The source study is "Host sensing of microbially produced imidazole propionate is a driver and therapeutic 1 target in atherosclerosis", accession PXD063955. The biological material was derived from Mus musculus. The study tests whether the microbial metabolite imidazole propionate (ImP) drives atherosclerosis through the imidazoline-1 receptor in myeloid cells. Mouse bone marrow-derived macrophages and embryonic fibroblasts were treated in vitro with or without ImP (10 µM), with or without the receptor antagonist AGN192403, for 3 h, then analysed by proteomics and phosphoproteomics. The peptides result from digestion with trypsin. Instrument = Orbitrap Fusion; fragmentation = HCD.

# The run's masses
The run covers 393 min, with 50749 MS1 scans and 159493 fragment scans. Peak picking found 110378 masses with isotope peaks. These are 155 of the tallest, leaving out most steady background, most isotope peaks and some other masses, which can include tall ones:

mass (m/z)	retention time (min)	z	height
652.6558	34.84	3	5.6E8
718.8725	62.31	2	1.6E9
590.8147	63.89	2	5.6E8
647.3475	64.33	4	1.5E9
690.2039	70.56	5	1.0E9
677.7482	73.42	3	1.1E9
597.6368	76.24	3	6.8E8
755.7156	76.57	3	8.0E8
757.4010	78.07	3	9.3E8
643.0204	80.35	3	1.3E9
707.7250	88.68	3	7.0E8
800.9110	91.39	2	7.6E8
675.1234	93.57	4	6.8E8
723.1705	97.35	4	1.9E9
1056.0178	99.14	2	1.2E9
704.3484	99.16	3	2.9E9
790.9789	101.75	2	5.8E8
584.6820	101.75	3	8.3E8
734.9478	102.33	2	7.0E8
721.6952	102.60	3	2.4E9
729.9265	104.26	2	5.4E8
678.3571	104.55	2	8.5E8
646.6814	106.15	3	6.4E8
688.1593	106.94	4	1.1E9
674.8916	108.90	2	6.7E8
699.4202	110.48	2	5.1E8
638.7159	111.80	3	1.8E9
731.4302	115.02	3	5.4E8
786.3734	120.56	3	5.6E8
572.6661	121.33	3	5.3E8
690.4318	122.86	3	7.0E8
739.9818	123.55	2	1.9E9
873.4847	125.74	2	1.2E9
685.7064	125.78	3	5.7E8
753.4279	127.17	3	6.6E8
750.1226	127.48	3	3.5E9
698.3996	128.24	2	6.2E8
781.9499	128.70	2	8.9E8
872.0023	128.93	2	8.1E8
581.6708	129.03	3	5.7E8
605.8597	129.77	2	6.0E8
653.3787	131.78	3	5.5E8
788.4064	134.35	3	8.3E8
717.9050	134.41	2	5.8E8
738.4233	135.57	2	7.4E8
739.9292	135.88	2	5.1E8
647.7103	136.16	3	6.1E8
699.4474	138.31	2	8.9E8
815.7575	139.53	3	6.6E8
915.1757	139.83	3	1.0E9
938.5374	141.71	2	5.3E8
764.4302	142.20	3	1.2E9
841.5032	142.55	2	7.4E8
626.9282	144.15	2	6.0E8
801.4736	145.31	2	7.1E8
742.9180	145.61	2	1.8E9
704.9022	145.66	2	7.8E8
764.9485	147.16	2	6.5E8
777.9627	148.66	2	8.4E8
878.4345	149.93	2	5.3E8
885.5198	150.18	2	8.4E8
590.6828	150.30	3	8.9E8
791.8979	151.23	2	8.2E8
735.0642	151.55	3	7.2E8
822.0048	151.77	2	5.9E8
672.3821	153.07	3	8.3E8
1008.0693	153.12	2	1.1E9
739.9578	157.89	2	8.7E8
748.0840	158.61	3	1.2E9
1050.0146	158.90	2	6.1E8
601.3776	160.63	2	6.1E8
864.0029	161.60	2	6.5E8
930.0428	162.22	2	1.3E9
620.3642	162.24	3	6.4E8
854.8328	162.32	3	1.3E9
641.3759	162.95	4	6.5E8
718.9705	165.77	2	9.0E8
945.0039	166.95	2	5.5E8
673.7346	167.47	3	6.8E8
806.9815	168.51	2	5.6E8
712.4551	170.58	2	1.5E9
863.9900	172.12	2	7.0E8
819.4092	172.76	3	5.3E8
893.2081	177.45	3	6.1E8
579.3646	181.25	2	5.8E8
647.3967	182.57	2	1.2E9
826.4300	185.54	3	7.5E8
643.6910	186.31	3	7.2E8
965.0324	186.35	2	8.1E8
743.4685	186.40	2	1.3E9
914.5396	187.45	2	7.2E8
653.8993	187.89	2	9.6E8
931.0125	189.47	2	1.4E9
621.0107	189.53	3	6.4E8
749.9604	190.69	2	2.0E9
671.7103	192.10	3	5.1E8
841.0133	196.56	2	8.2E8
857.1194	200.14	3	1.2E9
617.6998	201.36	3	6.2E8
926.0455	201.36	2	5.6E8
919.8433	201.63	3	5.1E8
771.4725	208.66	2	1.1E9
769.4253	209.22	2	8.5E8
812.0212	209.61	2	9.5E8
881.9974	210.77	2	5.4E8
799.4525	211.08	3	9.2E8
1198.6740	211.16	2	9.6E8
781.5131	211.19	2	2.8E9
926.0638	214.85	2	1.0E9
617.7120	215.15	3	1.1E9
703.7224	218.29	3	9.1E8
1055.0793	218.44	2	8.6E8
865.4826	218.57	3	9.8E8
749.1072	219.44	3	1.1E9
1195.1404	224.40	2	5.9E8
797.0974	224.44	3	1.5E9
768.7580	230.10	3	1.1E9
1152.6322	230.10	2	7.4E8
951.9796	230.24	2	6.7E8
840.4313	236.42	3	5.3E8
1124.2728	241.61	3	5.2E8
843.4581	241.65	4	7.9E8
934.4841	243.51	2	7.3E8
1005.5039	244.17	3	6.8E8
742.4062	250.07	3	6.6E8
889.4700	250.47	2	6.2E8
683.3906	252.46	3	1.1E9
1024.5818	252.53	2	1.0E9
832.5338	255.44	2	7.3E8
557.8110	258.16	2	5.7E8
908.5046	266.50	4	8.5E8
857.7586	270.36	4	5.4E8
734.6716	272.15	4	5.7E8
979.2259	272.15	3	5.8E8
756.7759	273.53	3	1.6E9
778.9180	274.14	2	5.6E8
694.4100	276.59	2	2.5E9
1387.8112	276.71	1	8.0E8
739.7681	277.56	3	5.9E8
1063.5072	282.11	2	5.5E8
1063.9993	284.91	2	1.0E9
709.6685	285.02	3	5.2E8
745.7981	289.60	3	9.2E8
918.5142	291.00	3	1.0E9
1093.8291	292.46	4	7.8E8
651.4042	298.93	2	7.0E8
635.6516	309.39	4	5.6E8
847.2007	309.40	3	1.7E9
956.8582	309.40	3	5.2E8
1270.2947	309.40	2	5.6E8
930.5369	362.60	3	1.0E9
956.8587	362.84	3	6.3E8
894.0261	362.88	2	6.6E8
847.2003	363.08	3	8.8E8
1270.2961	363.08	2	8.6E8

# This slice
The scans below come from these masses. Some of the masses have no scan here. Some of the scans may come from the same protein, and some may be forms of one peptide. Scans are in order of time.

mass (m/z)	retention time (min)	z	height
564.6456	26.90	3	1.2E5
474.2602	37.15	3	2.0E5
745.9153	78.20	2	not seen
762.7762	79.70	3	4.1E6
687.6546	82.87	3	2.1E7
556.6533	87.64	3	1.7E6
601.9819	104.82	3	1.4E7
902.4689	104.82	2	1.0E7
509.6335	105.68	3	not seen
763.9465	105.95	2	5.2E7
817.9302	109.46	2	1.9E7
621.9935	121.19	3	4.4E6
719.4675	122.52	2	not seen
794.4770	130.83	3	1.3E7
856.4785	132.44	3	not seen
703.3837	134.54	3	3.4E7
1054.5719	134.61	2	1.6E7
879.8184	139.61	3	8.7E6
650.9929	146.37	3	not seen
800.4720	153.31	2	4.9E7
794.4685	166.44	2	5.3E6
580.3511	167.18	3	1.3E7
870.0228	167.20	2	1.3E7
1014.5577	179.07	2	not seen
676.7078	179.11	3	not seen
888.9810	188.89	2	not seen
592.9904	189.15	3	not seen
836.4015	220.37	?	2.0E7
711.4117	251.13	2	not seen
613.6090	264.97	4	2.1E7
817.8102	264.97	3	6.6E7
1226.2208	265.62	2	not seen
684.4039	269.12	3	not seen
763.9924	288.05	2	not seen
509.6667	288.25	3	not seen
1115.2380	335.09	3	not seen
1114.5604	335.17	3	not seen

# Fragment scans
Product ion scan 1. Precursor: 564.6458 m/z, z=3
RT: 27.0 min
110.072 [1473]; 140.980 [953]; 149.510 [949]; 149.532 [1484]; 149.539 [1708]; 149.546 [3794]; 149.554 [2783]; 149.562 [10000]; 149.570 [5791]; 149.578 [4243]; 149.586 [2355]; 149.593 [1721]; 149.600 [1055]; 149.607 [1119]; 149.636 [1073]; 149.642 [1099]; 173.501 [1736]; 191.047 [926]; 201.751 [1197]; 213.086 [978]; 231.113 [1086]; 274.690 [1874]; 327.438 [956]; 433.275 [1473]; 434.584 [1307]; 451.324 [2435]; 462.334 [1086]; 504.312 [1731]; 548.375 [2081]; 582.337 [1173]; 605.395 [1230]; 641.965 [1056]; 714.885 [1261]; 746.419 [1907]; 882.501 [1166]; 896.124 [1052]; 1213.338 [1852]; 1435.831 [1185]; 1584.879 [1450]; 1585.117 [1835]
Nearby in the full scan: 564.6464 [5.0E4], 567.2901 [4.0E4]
Interpreted peaks:
274.690  y2^2
433.275  b1
451.324  y1
504.312  b2
548.375  y2
605.395  y3
746.419  b4
Sequence: (+304.21)-QAQNPDEGPK(+304.21), 99%

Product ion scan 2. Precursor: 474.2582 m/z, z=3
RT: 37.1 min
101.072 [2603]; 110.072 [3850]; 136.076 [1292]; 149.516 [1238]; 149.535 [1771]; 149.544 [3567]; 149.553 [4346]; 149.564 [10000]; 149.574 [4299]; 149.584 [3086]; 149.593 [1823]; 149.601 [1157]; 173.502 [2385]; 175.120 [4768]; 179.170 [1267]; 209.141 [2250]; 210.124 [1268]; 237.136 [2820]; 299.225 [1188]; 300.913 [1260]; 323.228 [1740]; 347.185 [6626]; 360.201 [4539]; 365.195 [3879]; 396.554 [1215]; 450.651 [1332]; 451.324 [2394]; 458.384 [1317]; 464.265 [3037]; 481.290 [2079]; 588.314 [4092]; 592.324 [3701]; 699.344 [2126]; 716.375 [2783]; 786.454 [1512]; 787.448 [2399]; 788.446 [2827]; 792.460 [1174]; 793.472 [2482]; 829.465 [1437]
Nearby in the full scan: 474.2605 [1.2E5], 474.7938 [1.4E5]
Interpreted peaks:
101.072  Q immonium
110.072  H immonium
175.120  y1
209.141  a2
237.136  b2
347.185  b3-H2O
360.201  y3
365.195  b3
464.265  b4
588.314  y5
592.324  b5
699.344  y6-NH3
716.375  y6
829.465  y7
Sequence: HVQVQLQLDNAR, 99%

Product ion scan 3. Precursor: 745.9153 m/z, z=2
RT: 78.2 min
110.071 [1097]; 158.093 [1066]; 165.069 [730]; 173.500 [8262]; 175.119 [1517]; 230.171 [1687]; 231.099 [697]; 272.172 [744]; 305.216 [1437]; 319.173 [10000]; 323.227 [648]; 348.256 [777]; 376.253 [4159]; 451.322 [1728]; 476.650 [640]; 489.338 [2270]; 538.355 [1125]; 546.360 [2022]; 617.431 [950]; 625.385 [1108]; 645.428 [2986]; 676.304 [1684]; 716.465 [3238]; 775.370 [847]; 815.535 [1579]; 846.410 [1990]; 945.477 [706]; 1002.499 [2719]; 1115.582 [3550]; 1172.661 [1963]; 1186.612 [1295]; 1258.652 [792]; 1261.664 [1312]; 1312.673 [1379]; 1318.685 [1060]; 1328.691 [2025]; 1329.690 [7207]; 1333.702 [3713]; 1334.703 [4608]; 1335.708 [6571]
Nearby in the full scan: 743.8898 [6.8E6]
Interpreted peaks:
158.093  y1-NH3
175.119  y1
305.216  cleaved tag
319.173  y3
348.256  a1
376.253  b1
489.338  b2
546.360  b3
617.431  a4
645.428  b4
676.304  y8
716.465  b5
775.370  y9
815.535  b6
846.410  y10
945.477  y11
1002.499  y12
1115.582  y13
1172.661  b11
Sequence: (+304.21)-ALGVAVGGGADGSR, 99%

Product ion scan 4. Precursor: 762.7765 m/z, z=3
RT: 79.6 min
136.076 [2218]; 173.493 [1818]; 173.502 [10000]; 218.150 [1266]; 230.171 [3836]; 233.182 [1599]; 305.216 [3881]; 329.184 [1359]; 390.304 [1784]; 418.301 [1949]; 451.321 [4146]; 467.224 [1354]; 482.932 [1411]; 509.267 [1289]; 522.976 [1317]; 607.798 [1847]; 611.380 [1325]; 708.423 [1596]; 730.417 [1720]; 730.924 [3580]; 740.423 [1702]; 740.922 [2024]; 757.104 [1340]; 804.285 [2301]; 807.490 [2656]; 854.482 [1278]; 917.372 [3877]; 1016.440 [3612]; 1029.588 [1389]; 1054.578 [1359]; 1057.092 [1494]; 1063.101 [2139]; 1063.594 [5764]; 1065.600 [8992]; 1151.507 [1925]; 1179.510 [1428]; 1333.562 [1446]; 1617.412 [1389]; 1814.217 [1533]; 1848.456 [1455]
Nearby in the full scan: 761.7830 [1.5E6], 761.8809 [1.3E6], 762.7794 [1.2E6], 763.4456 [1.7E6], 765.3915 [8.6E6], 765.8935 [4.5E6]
Interpreted peaks:
305.216  cleaved tag
390.304  a1
418.301  b1
451.321  y1
611.380  b5^2
708.423  y3
740.423  b7^2
740.922  y7-NH3^2
757.104  precursor-NH3^3
807.490  y4
854.482  b9^2
Sequence: (+304.21)-LNQEK(+304.21)EEVEQK(+304.21), 99%

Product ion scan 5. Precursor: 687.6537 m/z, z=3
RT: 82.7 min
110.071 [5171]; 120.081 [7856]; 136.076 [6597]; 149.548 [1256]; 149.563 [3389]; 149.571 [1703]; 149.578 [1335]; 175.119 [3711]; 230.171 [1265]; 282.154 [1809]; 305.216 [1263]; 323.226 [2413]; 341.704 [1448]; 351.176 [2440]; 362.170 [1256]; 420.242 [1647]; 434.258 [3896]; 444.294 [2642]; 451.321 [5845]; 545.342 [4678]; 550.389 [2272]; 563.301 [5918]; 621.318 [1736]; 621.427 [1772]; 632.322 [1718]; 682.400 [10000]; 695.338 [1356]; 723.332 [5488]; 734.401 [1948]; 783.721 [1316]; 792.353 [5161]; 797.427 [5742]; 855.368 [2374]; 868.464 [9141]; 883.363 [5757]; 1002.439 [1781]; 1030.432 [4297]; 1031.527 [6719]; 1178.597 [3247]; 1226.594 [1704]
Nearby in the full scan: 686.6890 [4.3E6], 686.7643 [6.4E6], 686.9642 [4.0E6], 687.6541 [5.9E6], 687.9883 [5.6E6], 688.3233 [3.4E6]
Interpreted peaks:
110.071  H immonium
120.081  F immonium
136.076  Y immonium
175.119  y1
305.216  cleaved tag
341.704  y6^2
434.258  b1
444.294  y4
545.342  y5
563.301  b2
682.400  y6
695.338  a3
723.332  b3
797.427  y7
855.368  a4
868.464  y8
883.363  b4
1002.439  a5
1030.432  b5
1031.527  y9
1178.597  y10
Sequence: (+304.21)-EEC(+57.02)C(+57.02)FYADHTGLVR, 65%; else (+304.21)-EEC(+57.02)C(+57.02)FYADHTGIVR, 35%

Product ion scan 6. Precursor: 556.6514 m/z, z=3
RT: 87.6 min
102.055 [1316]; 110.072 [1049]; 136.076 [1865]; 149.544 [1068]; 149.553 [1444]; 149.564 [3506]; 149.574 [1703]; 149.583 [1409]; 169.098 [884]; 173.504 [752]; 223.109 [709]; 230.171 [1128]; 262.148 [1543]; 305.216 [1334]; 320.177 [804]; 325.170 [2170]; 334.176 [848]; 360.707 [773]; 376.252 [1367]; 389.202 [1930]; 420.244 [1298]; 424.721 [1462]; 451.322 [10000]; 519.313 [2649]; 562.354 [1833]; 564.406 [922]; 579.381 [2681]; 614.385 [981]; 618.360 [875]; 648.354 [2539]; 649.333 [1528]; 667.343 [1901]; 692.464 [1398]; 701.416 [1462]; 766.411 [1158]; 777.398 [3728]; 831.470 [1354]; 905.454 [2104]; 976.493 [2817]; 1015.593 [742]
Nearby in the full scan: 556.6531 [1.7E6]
Interpreted peaks:
102.055  E immonium
305.216  cleaved tag
420.244  b1
451.322  y1
519.313  b2
562.354  y2-NH3
579.381  y2
648.354  b3
692.464  y3
777.398  b4
905.454  b6
976.493  b7
Sequence: (+304.21)-DVEEAGALQK(+304.21), 99%

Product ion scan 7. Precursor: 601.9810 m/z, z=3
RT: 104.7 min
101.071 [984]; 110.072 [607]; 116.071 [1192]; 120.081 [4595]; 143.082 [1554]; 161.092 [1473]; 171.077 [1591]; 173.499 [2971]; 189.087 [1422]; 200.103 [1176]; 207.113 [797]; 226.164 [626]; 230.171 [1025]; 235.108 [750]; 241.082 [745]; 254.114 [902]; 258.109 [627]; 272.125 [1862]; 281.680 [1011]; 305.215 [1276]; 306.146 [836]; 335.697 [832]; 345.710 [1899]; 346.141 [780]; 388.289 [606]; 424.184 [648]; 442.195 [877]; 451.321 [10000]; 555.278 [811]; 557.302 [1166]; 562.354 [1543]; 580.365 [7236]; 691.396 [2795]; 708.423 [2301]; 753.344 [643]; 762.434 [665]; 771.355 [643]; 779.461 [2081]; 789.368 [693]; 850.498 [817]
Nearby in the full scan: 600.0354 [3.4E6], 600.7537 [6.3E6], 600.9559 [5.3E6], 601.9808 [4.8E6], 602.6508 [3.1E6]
Interpreted peaks:
101.071  Q immonium
120.081  F immonium
143.082  internal-AA
161.092  a2
171.077  b2-H2O
189.087  b2
200.103  internal-AQ
207.113  internal-SF-CO
226.164  y1^2
235.108  internal-SF
258.109  internal-QE
272.125  b3-H2O
281.680  y2-H2O^2
305.215  cleaved tag
306.146  internal-SFA
345.710  y3-H2O^2
451.321  y1
562.354  y2-H2O
580.365  y2
691.396  y3-NH3
708.423  y3
762.434  y4-NH3
779.461  y4
789.368  b8-H2O
850.498  y5
Sequence: STTSTIESFAAQEK(+304.21), 90%

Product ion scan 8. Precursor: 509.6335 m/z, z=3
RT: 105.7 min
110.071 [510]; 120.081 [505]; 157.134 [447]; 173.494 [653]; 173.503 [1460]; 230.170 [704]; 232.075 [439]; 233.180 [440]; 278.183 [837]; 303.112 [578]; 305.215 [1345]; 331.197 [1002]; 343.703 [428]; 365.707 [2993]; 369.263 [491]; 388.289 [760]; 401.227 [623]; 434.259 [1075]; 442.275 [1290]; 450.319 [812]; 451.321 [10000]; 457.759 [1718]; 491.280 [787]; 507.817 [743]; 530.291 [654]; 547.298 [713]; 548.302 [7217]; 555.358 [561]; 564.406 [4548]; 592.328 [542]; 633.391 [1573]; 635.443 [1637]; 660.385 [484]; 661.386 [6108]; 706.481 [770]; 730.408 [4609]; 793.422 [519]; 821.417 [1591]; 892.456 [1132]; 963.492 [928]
Interpreted peaks:
232.075  internal-C(+57.02)A
303.112  internal-C(+57.02)AA
305.215  cleaved tag
434.259  b1
451.321  y1
491.280  b2
530.291  b3-H2O
548.302  b3
564.406  y2
633.391  a4
635.443  y3
661.386  b4
706.481  y4
793.422  a5
821.417  b5
892.456  b6
963.492  b7
Sequence: (+304.21)-EGGLC(+57.02)AALK(+304.21), 99%

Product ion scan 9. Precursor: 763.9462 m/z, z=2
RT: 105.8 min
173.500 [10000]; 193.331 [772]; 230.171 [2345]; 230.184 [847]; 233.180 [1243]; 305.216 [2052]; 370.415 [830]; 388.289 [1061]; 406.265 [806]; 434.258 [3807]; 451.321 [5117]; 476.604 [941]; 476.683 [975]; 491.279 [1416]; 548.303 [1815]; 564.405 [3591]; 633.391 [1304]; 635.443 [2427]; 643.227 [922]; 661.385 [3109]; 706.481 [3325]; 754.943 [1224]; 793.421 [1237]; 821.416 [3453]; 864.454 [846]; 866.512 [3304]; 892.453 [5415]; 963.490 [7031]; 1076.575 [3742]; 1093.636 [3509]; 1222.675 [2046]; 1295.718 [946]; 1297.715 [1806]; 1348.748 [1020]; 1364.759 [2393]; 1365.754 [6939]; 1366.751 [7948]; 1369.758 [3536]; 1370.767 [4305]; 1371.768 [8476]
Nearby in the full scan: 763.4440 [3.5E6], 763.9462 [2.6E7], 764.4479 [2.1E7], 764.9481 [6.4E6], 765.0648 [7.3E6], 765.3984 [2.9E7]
Same neutral mass as scan 8, in a different charge state and at about the same time. Shared peaks include that scan's b4, b5, b6, b7, y1, y2, y3 and y4.
Interpreted peaks:
305.216  cleaved tag
406.265  a1
434.258  b1
451.321  y1
491.279  b2
548.303  b3
564.405  y2
633.391  a4
635.443  y3
661.385  b4
706.481  y4
754.943  precursor-H2O^2
793.421  a5
821.416  b5
864.454  a6
866.512  y5
892.453  b6
963.490  b7
1076.575  b8
1093.636  y8
Sequence: (+304.21)-EGGLC(+57.02)AALK(+304.21), 99%

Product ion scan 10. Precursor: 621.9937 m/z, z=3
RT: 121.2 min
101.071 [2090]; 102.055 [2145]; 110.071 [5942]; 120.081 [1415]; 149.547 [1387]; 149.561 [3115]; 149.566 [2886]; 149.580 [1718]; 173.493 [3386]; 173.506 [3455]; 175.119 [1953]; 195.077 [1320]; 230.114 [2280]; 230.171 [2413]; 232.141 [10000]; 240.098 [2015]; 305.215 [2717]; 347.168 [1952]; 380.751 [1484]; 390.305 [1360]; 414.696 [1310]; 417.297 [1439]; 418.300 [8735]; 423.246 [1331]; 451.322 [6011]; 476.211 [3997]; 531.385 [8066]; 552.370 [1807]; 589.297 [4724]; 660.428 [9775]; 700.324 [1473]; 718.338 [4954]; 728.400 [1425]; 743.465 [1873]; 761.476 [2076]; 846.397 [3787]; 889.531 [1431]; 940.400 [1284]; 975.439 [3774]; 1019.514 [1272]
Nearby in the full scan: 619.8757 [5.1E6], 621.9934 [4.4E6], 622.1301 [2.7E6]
Interpreted peaks:
101.071  Q immonium
102.055  E immonium
175.119  y1
230.114  internal-TQ
232.141  y2
305.215  cleaved tag
347.168  y3
390.305  a1
414.696  y7-H2O^2
418.300  b1
476.211  y4
531.385  b2
589.297  y5
660.428  b3
700.324  y6-H2O
718.338  y6
743.465  b4-H2O
761.476  b4
846.397  y7
889.531  b5
975.439  y8
Sequence: (+304.21)-LLETQEQEIEDGR, 99%

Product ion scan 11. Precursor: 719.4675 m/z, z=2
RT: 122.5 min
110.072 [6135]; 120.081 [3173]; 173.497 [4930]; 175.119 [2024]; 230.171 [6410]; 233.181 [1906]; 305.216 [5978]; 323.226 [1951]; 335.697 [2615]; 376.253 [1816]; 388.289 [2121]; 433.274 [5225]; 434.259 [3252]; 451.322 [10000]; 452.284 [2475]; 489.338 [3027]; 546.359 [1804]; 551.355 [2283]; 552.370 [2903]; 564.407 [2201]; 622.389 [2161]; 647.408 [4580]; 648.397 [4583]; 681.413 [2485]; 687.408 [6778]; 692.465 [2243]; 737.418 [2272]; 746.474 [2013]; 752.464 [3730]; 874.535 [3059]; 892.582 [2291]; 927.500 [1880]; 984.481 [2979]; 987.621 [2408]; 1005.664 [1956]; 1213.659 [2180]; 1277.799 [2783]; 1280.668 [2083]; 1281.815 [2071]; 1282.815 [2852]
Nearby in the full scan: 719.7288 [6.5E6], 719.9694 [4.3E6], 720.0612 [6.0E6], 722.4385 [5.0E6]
Interpreted peaks:
305.216  cleaved tag
433.274  b1
451.322  y1
546.359  b2
564.407  y2
647.408  b3
692.465  y3
746.474  b4
874.535  b5
892.582  y5
987.621  b6
1005.664  y6
Sequence: (+304.21)-QLTVQLK(+304.21), 90%; else (+304.21)-QLTNILK(+304.21), 10%

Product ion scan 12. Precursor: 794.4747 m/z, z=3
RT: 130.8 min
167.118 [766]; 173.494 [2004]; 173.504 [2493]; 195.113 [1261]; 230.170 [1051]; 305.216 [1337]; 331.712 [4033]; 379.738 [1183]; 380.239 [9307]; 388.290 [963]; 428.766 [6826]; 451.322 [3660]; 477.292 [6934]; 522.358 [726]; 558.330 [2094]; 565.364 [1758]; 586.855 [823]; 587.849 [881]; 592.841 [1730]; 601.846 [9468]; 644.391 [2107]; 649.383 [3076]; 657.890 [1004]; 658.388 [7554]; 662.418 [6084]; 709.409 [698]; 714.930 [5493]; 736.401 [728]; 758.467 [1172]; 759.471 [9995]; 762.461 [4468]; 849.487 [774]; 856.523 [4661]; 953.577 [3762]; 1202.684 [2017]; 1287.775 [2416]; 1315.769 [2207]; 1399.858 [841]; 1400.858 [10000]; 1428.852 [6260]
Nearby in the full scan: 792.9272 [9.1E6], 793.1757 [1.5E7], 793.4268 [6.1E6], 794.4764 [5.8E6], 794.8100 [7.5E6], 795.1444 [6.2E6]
Interpreted peaks:
167.118  internal-PP-CO
195.113  internal-PP
305.216  cleaved tag
331.712  y4^2
380.239  y5^2
428.766  y6^2
451.322  y1
477.292  y7^2
558.330  b9^2
565.364  y3
592.841  b10-H2O^2
601.846  b10^2
649.383  b11-H2O^2
658.388  b11^2
662.418  y4
714.930  b12^2
759.471  y5
856.523  y6
953.577  y7
1202.684  b10
1287.775  a11
1315.769  b11
1400.858  a12
1428.852  b12
Sequence: (+304.21)-ARPTSAGGLSLLPPPPGGK(+304.21), 99%

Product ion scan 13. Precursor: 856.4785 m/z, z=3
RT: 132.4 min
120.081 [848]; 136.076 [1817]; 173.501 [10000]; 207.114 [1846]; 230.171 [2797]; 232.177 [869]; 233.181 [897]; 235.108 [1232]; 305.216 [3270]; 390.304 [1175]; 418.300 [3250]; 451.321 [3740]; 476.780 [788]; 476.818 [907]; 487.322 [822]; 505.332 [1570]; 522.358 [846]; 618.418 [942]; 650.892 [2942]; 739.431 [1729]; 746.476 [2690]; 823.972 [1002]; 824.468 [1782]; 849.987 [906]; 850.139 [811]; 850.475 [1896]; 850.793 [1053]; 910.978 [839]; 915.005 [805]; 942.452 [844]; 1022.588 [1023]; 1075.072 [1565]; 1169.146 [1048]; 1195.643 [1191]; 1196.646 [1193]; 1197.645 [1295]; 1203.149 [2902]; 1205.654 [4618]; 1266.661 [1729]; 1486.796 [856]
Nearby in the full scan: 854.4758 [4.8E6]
Interpreted peaks:
120.081  F immonium
305.216  cleaved tag
390.304  a1
418.300  b1
451.321  y1
487.322  b2-H2O
505.332  b2
618.418  b3
650.892  y6^2
739.431  y4
746.476  b4
849.987  b9^2
850.139  precursor-H2O^3
850.475  precursor-NH3^3
910.978  y10^2
1022.588  b6
1075.072  y13^2
1266.661  b8
Sequence: (+304.21)-LSLQFEEDK(+304.21)ENSSK(+304.21) isolated at M+1, 99%

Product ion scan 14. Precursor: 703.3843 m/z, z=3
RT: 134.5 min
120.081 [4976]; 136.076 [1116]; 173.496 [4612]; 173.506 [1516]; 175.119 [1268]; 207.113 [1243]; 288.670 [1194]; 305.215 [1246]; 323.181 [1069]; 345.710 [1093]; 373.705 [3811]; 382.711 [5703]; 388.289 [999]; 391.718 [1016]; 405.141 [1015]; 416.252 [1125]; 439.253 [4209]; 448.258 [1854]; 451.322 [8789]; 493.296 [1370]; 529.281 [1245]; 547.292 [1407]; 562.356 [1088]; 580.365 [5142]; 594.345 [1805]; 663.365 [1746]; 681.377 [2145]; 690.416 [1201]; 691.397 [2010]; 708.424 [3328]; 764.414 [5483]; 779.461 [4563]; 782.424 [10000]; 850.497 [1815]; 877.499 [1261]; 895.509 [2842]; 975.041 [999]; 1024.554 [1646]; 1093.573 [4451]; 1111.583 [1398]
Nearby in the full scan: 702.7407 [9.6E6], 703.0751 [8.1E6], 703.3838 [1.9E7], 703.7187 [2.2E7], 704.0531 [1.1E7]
Compared with scan 7, the neutral mass is about 304.21 Da heavier. Recurring here: that scan's y1, y2, y3, y4 and y5. Shifted by that mass: scan 7's b2 to 493.296.
Interpreted peaks:
120.081  F immonium
305.215  cleaved tag
345.710  y3-H2O^2
451.322  y1
493.296  b2
562.356  y2-H2O
580.365  y2
594.345  b3
663.365  b4-H2O
681.377  b4
690.416  y3-H2O
691.397  y3-NH3
708.424  y3
764.414  b5-H2O
779.461  y4
782.424  b5
850.497  y5
877.499  b6-H2O
895.509  b6
1024.554  b7
1093.573  b8-H2O
1111.583  b8
Sequence: (+304.21)-STTSTIESFAAQEK(+304.21), 99%

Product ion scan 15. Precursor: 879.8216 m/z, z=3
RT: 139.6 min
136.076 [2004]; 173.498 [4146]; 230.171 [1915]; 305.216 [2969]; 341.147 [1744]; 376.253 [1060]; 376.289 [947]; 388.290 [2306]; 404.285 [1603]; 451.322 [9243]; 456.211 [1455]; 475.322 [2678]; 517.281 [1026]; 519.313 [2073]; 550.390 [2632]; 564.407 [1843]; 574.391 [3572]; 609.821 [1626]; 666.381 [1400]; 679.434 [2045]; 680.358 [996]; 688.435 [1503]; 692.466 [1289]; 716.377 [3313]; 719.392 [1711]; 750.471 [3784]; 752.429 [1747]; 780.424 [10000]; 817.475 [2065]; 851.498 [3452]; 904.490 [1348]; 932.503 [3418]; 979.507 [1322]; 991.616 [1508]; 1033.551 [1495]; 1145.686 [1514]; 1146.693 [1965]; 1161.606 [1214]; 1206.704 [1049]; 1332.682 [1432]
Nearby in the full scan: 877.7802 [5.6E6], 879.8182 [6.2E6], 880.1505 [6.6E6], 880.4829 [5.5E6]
Interpreted peaks:
305.216  cleaved tag
376.253  b1
451.322  y1
475.322  b2
550.390  y2
574.391  b3
679.434  y3
688.435  b4
750.471  y4
817.475  b5
932.503  b6
991.616  y6
1033.551  b7
1161.606  b8
1206.704  y8
1332.682  b10
Sequence: (+304.21)-AVVNEDTQGNVSQLQAEVK(+304.21), 90%

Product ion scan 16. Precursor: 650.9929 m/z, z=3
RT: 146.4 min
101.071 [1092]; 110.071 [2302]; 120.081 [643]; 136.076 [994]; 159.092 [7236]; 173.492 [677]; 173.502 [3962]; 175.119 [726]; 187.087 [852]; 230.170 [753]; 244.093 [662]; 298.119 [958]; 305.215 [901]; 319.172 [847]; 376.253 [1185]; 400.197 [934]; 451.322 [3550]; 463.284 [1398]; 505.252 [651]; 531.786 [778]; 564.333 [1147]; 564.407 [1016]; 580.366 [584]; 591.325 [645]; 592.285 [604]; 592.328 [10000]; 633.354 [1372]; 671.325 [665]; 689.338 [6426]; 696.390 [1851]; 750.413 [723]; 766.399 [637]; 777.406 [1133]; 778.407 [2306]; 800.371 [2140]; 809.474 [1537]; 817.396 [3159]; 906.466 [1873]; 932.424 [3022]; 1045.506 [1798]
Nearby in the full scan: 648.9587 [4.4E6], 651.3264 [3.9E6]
Interpreted peaks:
101.071  Q immonium
159.092  W immonium
175.119  y1
244.093  internal-DQ
305.215  cleaved tag
319.172  y3
376.253  b1
400.197  y7-H2O^2
463.284  b2
505.252  y4
564.333  a3
592.285  y5
592.328  b3
671.325  y6-H2O
689.338  y6
750.413  a4
778.407  b4
800.371  y7-NH3
817.396  y7
906.466  b5
932.424  y8
1045.506  y9
Sequence: (+304.21)-ASEWQLDQPSWSGR, 99%

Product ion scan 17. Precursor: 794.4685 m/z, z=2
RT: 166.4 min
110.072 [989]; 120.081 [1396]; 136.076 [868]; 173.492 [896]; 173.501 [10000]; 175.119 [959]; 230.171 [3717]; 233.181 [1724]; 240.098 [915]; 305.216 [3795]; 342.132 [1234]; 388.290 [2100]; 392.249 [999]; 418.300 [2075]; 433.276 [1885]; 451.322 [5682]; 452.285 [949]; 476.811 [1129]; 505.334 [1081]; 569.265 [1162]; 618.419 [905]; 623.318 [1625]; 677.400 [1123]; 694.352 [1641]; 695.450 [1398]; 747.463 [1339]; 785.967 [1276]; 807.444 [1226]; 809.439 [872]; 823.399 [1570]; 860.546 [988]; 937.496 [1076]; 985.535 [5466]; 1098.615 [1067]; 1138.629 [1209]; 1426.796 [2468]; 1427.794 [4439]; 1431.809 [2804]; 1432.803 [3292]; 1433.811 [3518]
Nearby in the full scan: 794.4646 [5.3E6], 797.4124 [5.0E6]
Interpreted peaks:
120.081  F immonium
305.216  cleaved tag
451.322  y1
452.285  b1
785.967  precursor-NH3^2
809.439  b4
937.496  b5
Sequence: (+304.21)-FEIDQLSK(+304.21), 90%

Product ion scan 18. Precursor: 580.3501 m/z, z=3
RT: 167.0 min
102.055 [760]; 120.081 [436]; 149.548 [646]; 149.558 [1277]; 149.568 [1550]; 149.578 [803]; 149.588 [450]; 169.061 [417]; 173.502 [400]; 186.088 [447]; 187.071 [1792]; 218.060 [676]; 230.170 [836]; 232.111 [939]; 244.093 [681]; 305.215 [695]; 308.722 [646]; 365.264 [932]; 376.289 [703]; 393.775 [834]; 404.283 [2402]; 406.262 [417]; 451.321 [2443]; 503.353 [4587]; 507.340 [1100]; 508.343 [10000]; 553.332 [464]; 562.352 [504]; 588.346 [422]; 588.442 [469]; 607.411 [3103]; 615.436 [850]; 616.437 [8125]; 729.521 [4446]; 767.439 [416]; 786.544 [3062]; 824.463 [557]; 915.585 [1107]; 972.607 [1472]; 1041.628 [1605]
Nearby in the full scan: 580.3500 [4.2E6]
Interpreted peaks:
102.055  E immonium
169.061  internal-GE-H2O
187.071  internal-GE
218.060  internal-GC(+57.02)
244.093  internal-GEG
305.215  cleaved tag
376.289  a1
404.283  b1
451.321  y1
503.353  b2
508.343  y2
588.442  a3
607.411  y3
616.437  b3
729.521  b4
767.439  y4
786.544  b5
824.463  y5
915.585  b6
972.607  b7
Sequence: (+304.21)-VVLLGEGC(+57.02)VGK(+304.21), 99%

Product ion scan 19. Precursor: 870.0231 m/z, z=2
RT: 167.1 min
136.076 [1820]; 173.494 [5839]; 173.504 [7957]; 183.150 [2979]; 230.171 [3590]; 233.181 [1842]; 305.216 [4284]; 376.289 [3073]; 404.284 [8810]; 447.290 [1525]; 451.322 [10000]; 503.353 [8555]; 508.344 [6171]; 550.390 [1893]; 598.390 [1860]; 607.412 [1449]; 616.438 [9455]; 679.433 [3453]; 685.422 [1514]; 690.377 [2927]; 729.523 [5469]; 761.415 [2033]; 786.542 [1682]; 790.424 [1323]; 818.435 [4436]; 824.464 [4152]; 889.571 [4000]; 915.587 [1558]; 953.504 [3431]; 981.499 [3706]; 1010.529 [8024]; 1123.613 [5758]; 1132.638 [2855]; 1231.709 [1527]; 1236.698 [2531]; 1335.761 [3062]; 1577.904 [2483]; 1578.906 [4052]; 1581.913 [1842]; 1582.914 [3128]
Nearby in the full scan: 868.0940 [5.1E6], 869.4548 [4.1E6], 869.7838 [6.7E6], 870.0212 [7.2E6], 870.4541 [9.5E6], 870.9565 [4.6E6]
The same neutral mass as scan 18, at another charge and at about the same time. The peaks in common include that scan's b3, b4, b5, b6, y1, y2, y3 and y5.
Interpreted peaks:
305.216  cleaved tag
376.289  a1
404.284  b1
451.322  y1
503.353  b2
508.344  y2
607.412  y3
616.438  b3
729.523  b4
786.542  b5
824.464  y5
915.587  b6
953.504  y6
1010.529  y7
1123.613  y8
1132.638  b8
1231.709  b9
1236.698  y9
1335.761  y10
Sequence: (+304.21)-VVLLGEGC(+57.02)VGK(+304.21), 99%

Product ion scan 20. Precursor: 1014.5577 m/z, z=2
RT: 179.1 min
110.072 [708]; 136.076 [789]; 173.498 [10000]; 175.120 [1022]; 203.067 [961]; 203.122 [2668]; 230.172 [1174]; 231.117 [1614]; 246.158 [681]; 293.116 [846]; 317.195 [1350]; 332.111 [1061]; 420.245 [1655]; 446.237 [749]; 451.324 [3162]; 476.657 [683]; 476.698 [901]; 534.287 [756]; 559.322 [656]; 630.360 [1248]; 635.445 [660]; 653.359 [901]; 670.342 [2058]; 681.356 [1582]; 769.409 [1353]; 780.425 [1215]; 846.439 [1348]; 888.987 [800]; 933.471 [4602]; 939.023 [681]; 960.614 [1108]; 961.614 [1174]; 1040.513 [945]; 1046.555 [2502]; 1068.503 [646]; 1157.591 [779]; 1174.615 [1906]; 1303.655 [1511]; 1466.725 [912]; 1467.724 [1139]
Interpreted peaks:
420.245  b1
451.324  y1
534.287  b2
635.445  y3
653.359  a3
681.356  b3
780.425  b4
960.614  y6
961.614  y6 iso1
Sequence: (+304.21)-DNFVQC(+57.02)PVEALK(+304.21), 99%

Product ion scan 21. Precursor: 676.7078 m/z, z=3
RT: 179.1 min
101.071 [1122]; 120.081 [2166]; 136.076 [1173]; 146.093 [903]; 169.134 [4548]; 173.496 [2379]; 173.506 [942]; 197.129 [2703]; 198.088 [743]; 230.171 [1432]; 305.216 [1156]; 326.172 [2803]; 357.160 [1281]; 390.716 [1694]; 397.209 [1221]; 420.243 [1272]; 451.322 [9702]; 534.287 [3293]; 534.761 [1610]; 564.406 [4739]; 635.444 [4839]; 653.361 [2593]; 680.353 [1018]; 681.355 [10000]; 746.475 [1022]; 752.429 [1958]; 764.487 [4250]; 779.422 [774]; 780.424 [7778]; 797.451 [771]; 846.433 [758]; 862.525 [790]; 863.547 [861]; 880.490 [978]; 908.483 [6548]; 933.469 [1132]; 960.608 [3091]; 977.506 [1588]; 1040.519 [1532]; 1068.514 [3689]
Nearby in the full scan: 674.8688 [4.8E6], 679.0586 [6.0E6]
The same neutral mass as scan 20, at another charge and at about the same time. Shared peaks include scan 20's b1, b2, b3, b4, y1, y3 and y6.
Interpreted peaks:
101.071  Q immonium
120.081  F immonium
169.134  internal-PV-CO
197.129  internal-PV
305.216  cleaved tag
326.172  internal-PVE
357.160  internal-C(+57.02)PV
397.209  internal-PVEA
420.243  b1
451.322  y1
534.287  b2
564.406  y2
635.444  y3
653.361  a3
681.355  b3
746.475  y4-H2O
752.429  a4
764.487  y4
780.424  b4
880.490  a5
908.483  b5
960.608  y6
1040.519  a6
1068.514  b6
Sequence: (+304.21)-DNFVQC(+57.02)PVEALK(+304.21), 99%

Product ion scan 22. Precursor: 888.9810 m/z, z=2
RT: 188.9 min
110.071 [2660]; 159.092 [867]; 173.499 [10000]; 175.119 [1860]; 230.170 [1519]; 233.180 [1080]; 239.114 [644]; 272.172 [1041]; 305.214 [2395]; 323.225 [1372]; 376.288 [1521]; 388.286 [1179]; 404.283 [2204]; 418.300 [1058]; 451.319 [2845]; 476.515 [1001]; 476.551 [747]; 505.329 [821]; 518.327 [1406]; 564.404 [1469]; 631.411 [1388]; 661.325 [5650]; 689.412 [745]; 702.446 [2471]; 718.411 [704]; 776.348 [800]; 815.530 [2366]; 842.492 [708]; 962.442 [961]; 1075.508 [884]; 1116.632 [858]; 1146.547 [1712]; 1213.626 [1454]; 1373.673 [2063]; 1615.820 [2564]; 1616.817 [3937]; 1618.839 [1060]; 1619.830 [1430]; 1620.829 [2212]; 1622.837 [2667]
Interpreted peaks:
159.092  W immonium
175.119  y1
305.214  cleaved tag
376.288  a1
404.283  b1
518.327  b2
631.411  b3
661.325  y6
702.446  b4
776.348  y7
815.530  b5
962.442  y8
1075.508  y9
1116.632  b7
1146.547  y10
1373.673  y12
Sequence: (+304.21)-VNLAIWDTAGQER, 99%

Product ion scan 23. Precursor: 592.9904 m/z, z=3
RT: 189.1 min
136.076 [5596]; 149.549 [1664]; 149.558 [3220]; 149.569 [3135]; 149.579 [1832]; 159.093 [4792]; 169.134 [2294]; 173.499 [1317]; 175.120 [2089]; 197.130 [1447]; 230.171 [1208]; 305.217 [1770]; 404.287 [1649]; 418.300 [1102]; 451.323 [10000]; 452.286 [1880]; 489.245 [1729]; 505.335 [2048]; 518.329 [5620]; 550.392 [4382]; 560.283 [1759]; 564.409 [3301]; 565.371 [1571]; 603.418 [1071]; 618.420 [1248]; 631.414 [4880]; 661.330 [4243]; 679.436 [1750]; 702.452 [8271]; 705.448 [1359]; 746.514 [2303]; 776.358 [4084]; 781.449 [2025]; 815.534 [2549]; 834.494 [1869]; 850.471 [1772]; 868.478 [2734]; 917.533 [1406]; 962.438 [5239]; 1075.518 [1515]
The same neutral mass as scan 22, at another charge and at about the same time. Recurring here: scan 22's b3, b4, b5, y1, y6, y7, y8 and y9.
Interpreted peaks:
159.093  W immonium
175.120  y1
305.217  cleaved tag
404.287  b1
489.245  y4
518.329  b2
560.283  y5
603.418  a3
631.414  b3
661.330  y6
702.452  b4
776.358  y7
815.534  b5
962.438  y8
1075.518  y9
Sequence: (+304.21)-VNLAIWDTAGQER, 99%

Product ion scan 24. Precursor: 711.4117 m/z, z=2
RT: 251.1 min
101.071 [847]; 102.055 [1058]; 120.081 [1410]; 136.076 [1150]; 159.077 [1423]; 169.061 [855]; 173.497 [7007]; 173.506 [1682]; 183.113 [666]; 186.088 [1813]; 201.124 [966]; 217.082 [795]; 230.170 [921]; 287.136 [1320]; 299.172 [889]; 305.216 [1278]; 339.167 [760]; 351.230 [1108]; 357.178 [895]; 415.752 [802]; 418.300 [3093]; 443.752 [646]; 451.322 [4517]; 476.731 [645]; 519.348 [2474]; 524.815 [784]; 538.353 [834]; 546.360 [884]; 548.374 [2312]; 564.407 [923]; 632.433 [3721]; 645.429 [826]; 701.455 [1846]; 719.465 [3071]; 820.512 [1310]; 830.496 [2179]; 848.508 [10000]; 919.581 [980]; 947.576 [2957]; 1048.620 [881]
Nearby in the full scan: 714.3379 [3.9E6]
Interpreted peaks:
101.071  Q immonium
102.055  E immonium
159.077  internal-TG
183.113  internal-LS-H2O
186.088  internal-GQ
201.124  internal-LS
217.082  internal-SE
287.136  internal-TGQ
299.172  y3-H2O
305.216  cleaved tag
357.178  y4-NH3
418.300  b1
519.348  b2
632.433  b3
701.455  b4-H2O
719.465  b4
820.512  a5
830.496  b5-H2O
848.508  b5
919.581  a6
947.576  b6
1048.620  b7
Sequence: (+304.21)-LTLSEVTGQGL, 99%

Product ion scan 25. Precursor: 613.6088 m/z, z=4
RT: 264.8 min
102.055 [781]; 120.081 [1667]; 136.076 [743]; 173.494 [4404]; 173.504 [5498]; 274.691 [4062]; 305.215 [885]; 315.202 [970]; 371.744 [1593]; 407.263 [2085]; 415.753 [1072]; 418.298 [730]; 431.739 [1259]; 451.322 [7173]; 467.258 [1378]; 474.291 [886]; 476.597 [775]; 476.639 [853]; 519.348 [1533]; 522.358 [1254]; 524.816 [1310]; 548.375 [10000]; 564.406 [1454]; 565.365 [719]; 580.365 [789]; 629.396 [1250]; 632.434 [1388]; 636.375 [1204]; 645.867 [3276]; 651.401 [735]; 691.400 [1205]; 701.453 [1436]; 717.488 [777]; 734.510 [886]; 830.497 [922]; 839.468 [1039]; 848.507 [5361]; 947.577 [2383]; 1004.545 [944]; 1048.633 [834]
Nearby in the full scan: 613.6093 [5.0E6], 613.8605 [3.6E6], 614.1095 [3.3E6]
Compared with scan 24, the neutral mass is about 1029.60 Da heavier. The peaks in common include scan 24's b1, b2, b3, b5, b6 and b7.
Interpreted peaks:
102.055  E immonium
274.691  y2^2
305.215  cleaved tag
418.298  b1
451.322  y1
519.348  b2
524.816  y7^2
548.375  y2
632.434  b3
701.453  b4-H2O
830.497  b5-H2O
848.507  b5
947.577  b6
1048.633  b7
Sequence: (+304.21)-LTLSEVTGQGLC(+57.02)IGAVPK(+304.21), 99%

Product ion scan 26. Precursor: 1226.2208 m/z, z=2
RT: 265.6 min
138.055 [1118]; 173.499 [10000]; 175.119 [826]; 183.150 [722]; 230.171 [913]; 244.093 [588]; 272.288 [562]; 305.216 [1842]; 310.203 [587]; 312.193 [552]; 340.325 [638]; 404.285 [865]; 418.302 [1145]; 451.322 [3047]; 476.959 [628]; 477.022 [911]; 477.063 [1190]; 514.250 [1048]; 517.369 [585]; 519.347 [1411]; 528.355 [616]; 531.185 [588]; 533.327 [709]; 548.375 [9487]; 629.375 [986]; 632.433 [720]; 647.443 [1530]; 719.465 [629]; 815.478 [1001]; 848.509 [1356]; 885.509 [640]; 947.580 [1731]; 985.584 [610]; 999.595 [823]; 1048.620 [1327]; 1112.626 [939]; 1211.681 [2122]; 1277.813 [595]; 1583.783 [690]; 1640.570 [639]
Same neutral mass as scan 25, in a different charge state. The peaks in common include scan 25's b1, b2, b3, b5, b6, b7, y1 and y2.
Interpreted peaks:
305.216  cleaved tag
418.302  b1
451.322  y1
519.347  b2
548.375  y2
632.433  b3
647.443  y3
719.465  b4
848.509  b5
947.580  b6
1048.620  b7
Sequence: (+304.21)-LTLSEVTGQGLC(+57.02)IGAVPK(+304.21), 90%

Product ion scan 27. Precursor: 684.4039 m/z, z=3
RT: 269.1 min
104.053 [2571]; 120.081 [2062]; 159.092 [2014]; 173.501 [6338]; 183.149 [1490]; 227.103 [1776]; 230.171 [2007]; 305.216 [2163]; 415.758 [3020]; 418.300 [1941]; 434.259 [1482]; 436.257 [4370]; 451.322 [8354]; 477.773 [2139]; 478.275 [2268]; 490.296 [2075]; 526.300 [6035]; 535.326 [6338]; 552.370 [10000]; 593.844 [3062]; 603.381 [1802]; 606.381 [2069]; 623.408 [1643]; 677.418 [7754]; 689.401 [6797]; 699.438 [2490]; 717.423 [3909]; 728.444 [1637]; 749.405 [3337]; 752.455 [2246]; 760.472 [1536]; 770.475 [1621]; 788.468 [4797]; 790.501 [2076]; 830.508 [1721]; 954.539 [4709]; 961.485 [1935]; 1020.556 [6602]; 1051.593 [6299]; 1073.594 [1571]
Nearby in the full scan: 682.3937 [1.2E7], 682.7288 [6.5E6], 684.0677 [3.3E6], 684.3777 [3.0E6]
Interpreted peaks:
305.216  cleaved tag
451.322  y1
490.296  b2
552.370  y2
603.381  b3
606.381  y3-NH3
623.408  y3
717.423  b4
752.455  y4
830.508  b5
1073.594  b7
Sequence: (+304.21)-ANLNLENLLEATK(+304.21), 99%
Probably co-isolated: (+304.21)-MVPGVPLPPEIQLAQR [z=3] - b2 535.326, b4 689.401, y6 728.444, b5 788.468, y8 954.539, y9 1051.593

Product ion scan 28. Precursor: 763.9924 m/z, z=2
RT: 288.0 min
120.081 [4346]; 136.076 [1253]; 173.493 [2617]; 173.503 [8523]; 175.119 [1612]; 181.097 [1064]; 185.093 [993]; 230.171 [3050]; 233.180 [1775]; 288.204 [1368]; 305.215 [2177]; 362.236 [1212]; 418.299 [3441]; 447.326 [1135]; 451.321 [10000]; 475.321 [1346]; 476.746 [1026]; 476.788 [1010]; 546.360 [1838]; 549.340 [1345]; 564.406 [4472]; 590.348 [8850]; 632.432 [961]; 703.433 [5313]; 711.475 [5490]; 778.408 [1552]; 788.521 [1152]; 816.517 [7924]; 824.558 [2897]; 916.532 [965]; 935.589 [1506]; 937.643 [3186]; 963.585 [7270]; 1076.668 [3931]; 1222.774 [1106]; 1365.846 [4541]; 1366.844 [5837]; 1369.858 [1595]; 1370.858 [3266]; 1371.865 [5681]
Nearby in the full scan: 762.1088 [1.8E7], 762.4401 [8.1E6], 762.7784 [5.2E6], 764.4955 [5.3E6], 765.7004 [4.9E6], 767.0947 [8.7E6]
Interpreted peaks:
120.081  F immonium
305.215  cleaved tag
362.236  b1
447.326  a2
451.321  y1
475.321  b2
564.406  y2
590.348  b3
703.433  b4
711.475  y3
788.521  a5
816.517  b5
824.558  y4
935.589  a6
937.643  y5
963.585  b6
1076.668  b7
Sequence: (+304.21)-GLDLLFLK(+304.21), 99%

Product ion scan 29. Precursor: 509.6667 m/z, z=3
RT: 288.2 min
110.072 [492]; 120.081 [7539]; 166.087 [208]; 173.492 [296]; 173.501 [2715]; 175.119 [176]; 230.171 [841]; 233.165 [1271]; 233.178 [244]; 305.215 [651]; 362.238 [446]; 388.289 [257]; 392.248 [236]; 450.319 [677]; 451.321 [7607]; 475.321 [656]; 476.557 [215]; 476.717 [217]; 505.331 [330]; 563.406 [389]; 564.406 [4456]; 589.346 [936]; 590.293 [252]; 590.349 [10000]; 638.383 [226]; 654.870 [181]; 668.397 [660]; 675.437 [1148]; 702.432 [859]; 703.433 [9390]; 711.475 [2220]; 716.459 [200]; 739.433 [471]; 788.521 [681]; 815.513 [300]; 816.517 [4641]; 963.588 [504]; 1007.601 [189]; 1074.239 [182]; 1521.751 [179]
Same neutral mass as scan 28, in a different charge state and at about the same time. Recurring here: that scan's b2, b3, b4, b5, b6, y1, y2 and y3.
Interpreted peaks:
120.081  F immonium
305.215  cleaved tag
362.238  b1
451.321  y1
475.321  b2
564.406  y2
590.349  b3
675.437  a4
703.433  b4
711.475  y3
788.521  a5
816.517  b5
963.588  b6
Sequence: (+304.21)-GLDLLFLK(+304.21), 99%

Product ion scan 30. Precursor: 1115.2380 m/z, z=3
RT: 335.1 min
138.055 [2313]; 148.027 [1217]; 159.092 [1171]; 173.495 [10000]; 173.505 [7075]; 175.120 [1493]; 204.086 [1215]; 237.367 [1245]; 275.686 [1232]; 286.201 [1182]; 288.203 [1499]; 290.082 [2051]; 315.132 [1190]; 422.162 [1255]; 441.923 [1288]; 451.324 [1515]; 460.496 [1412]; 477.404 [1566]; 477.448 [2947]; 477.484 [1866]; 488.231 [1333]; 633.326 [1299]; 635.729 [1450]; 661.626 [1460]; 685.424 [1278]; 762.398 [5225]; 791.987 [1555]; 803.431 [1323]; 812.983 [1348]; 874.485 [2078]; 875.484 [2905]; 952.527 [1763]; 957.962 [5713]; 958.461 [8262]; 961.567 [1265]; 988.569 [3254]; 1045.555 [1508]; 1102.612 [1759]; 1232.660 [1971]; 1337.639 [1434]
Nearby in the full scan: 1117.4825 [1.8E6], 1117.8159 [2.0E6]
Interpreted peaks:
175.120  y1
288.203  y2
633.326  y5
762.398  b4
803.431  y7
875.484  b5
957.962  y17^2
958.461  y17^2 iso1
988.569  b6
1045.555  y9
1102.612  b7
Sequence: (+304.21)-LDNDILNEPVPPEMSEQALEAVSEELR isolated at M+2, 90%

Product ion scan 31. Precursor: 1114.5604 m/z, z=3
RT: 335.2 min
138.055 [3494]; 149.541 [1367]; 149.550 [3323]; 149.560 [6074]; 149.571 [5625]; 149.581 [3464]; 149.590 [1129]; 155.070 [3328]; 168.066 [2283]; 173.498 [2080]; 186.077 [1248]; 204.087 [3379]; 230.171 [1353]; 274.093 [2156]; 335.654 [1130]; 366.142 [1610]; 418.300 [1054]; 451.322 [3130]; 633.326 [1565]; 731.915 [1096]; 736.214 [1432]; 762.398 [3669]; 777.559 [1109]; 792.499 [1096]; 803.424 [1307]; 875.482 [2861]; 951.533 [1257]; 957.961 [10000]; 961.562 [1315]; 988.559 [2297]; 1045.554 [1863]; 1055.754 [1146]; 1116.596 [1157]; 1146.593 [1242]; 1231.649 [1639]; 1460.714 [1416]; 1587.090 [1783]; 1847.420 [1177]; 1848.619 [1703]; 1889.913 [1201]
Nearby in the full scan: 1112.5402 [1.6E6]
Interpreted peaks:
418.300  b1
633.326  y5
762.398  b4
803.424  y7
875.482  b5
957.961  y17^2
988.559  b6
1045.554  y9
1116.596  y10
1231.649  b8
1460.714  y13
Sequence: (+304.21)-LDNDILNEPVPPEMSEQALEAVSEELR, 90%

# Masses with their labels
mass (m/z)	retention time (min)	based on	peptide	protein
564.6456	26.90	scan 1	(+304.21)-QAQNPDEGPK(+304.21)	Necap2
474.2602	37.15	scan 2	HVQVQLQLDNAR	Kif15
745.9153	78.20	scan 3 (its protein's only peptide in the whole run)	(+304.21)-ALGVAVGGGADGSR	Stx18 (rests on one peptide)
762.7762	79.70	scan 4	(+304.21)-LNQEK(+304.21)EEVEQK(+304.21)	Kif15
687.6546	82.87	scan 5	(+304.21)-EEC(+57.02)C(+57.02)FYADHTGLVR (I or L uncertain)	Mela
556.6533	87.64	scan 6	(+304.21)-DVEEAGALQK(+304.21)	Chm
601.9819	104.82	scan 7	STTSTIESFAAQEK(+304.21)	Luc7l3
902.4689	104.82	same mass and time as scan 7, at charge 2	STTSTIESFAAQEK(+304.21)	Luc7l3
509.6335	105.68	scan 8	(+304.21)-EGGLC(+57.02)AALK(+304.21)	Mela (or a close relative)
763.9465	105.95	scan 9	(+304.21)-EGGLC(+57.02)AALK(+304.21)	Mela (or a close relative)
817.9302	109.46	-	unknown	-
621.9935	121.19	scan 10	(+304.21)-LLETQEQEIEDGR	Kif15
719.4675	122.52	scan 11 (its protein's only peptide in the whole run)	(+304.21)-QLTVQLK(+304.21)	Kank2 (rests on one peptide)
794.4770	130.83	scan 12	(+304.21)-ARPTSAGGLSLLPPPPGGK(+304.21)	Necap2
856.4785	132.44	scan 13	(+304.21)-LSLQFEEDK(+304.21)ENSSK(+304.21) isolated at M+1	Kif15
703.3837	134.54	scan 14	(+304.21)-STTSTIESFAAQEK(+304.21)	Luc7l3
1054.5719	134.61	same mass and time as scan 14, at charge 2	(+304.21)-STTSTIESFAAQEK(+304.21)	Luc7l3
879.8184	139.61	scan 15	(+304.21)-AVVNEDTQGNVSQLQAEVK(+304.21)	Kif15
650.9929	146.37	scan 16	(+304.21)-ASEWQLDQPSWSGR	Necap2
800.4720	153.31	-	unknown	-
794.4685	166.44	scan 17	(+304.21)-FEIDQLSK(+304.21)	Kif15
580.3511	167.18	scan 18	(+304.21)-VVLLGEGC(+57.02)VGK(+304.21)	Rab21
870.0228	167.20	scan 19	(+304.21)-VVLLGEGC(+57.02)VGK(+304.21)	Rab21
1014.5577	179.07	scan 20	(+304.21)-DNFVQC(+57.02)PVEALK(+304.21)	Noct
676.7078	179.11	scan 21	(+304.21)-DNFVQC(+57.02)PVEALK(+304.21)	Noct
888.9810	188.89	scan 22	(+304.21)-VNLAIWDTAGQER	Rab21
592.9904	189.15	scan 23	(+304.21)-VNLAIWDTAGQER	Rab21
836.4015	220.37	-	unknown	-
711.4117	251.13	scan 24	(+304.21)-LTLSEVTGQGL	Mela
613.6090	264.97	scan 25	(+304.21)-LTLSEVTGQGLC(+57.02)IGAVPK(+304.21)	Mela
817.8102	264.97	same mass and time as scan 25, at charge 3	(+304.21)-LTLSEVTGQGLC(+57.02)IGAVPK(+304.21)	Mela
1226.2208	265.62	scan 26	(+304.21)-LTLSEVTGQGLC(+57.02)IGAVPK(+304.21)	Mela
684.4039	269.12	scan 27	(+304.21)-ANLNLENLLEATK(+304.21)	Kif15
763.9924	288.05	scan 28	(+304.21)-GLDLLFLK(+304.21)	Mela (or a close relative)
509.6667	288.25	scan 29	(+304.21)-GLDLLFLK(+304.21)	Mela (or a close relative)
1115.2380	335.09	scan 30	(+304.21)-LDNDILNEPVPPEMSEQALEAVSEELR isolated at M+2	Kif15
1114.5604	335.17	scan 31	(+304.21)-LDNDILNEPVPPEMSEQALEAVSEELR	Kif15

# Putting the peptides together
- Scans 1, 12 and 16: 3 peptides of Adaptin ear-binding coat-associated protein 2 (Necap2, Q9D1J1). These scans cover residues 32-45, 138-147 and 177-195 of its 266 residues.
- Scans 2, 4, 10, 13, 15, 17, 27, 30 and 31: 8 peptides of Kinesin-like protein KIF15 (Kif15, Q6P9L6). These scans cover residues 367-385, 626-638, 694-720, 839-850, 876-883, 916-929, 1107-1117 and 1155-1167 of its 1387 residues.
- Scans 5, 8, 9, 24, 25, 26, 28 and 29: 5 peptides of Env polyprotein (Mela, Q04586). These scans cover residues 375-392 and 544-574 of its 669 residues. 2 of the peptides could also come from a close relative.
- Scans 18, 19, 22 and 23: 2 peptides of Ras-related protein Rab-21 (Rab21, P35282). These scans cover residues 20-30 and 66-78 of its 222 residues.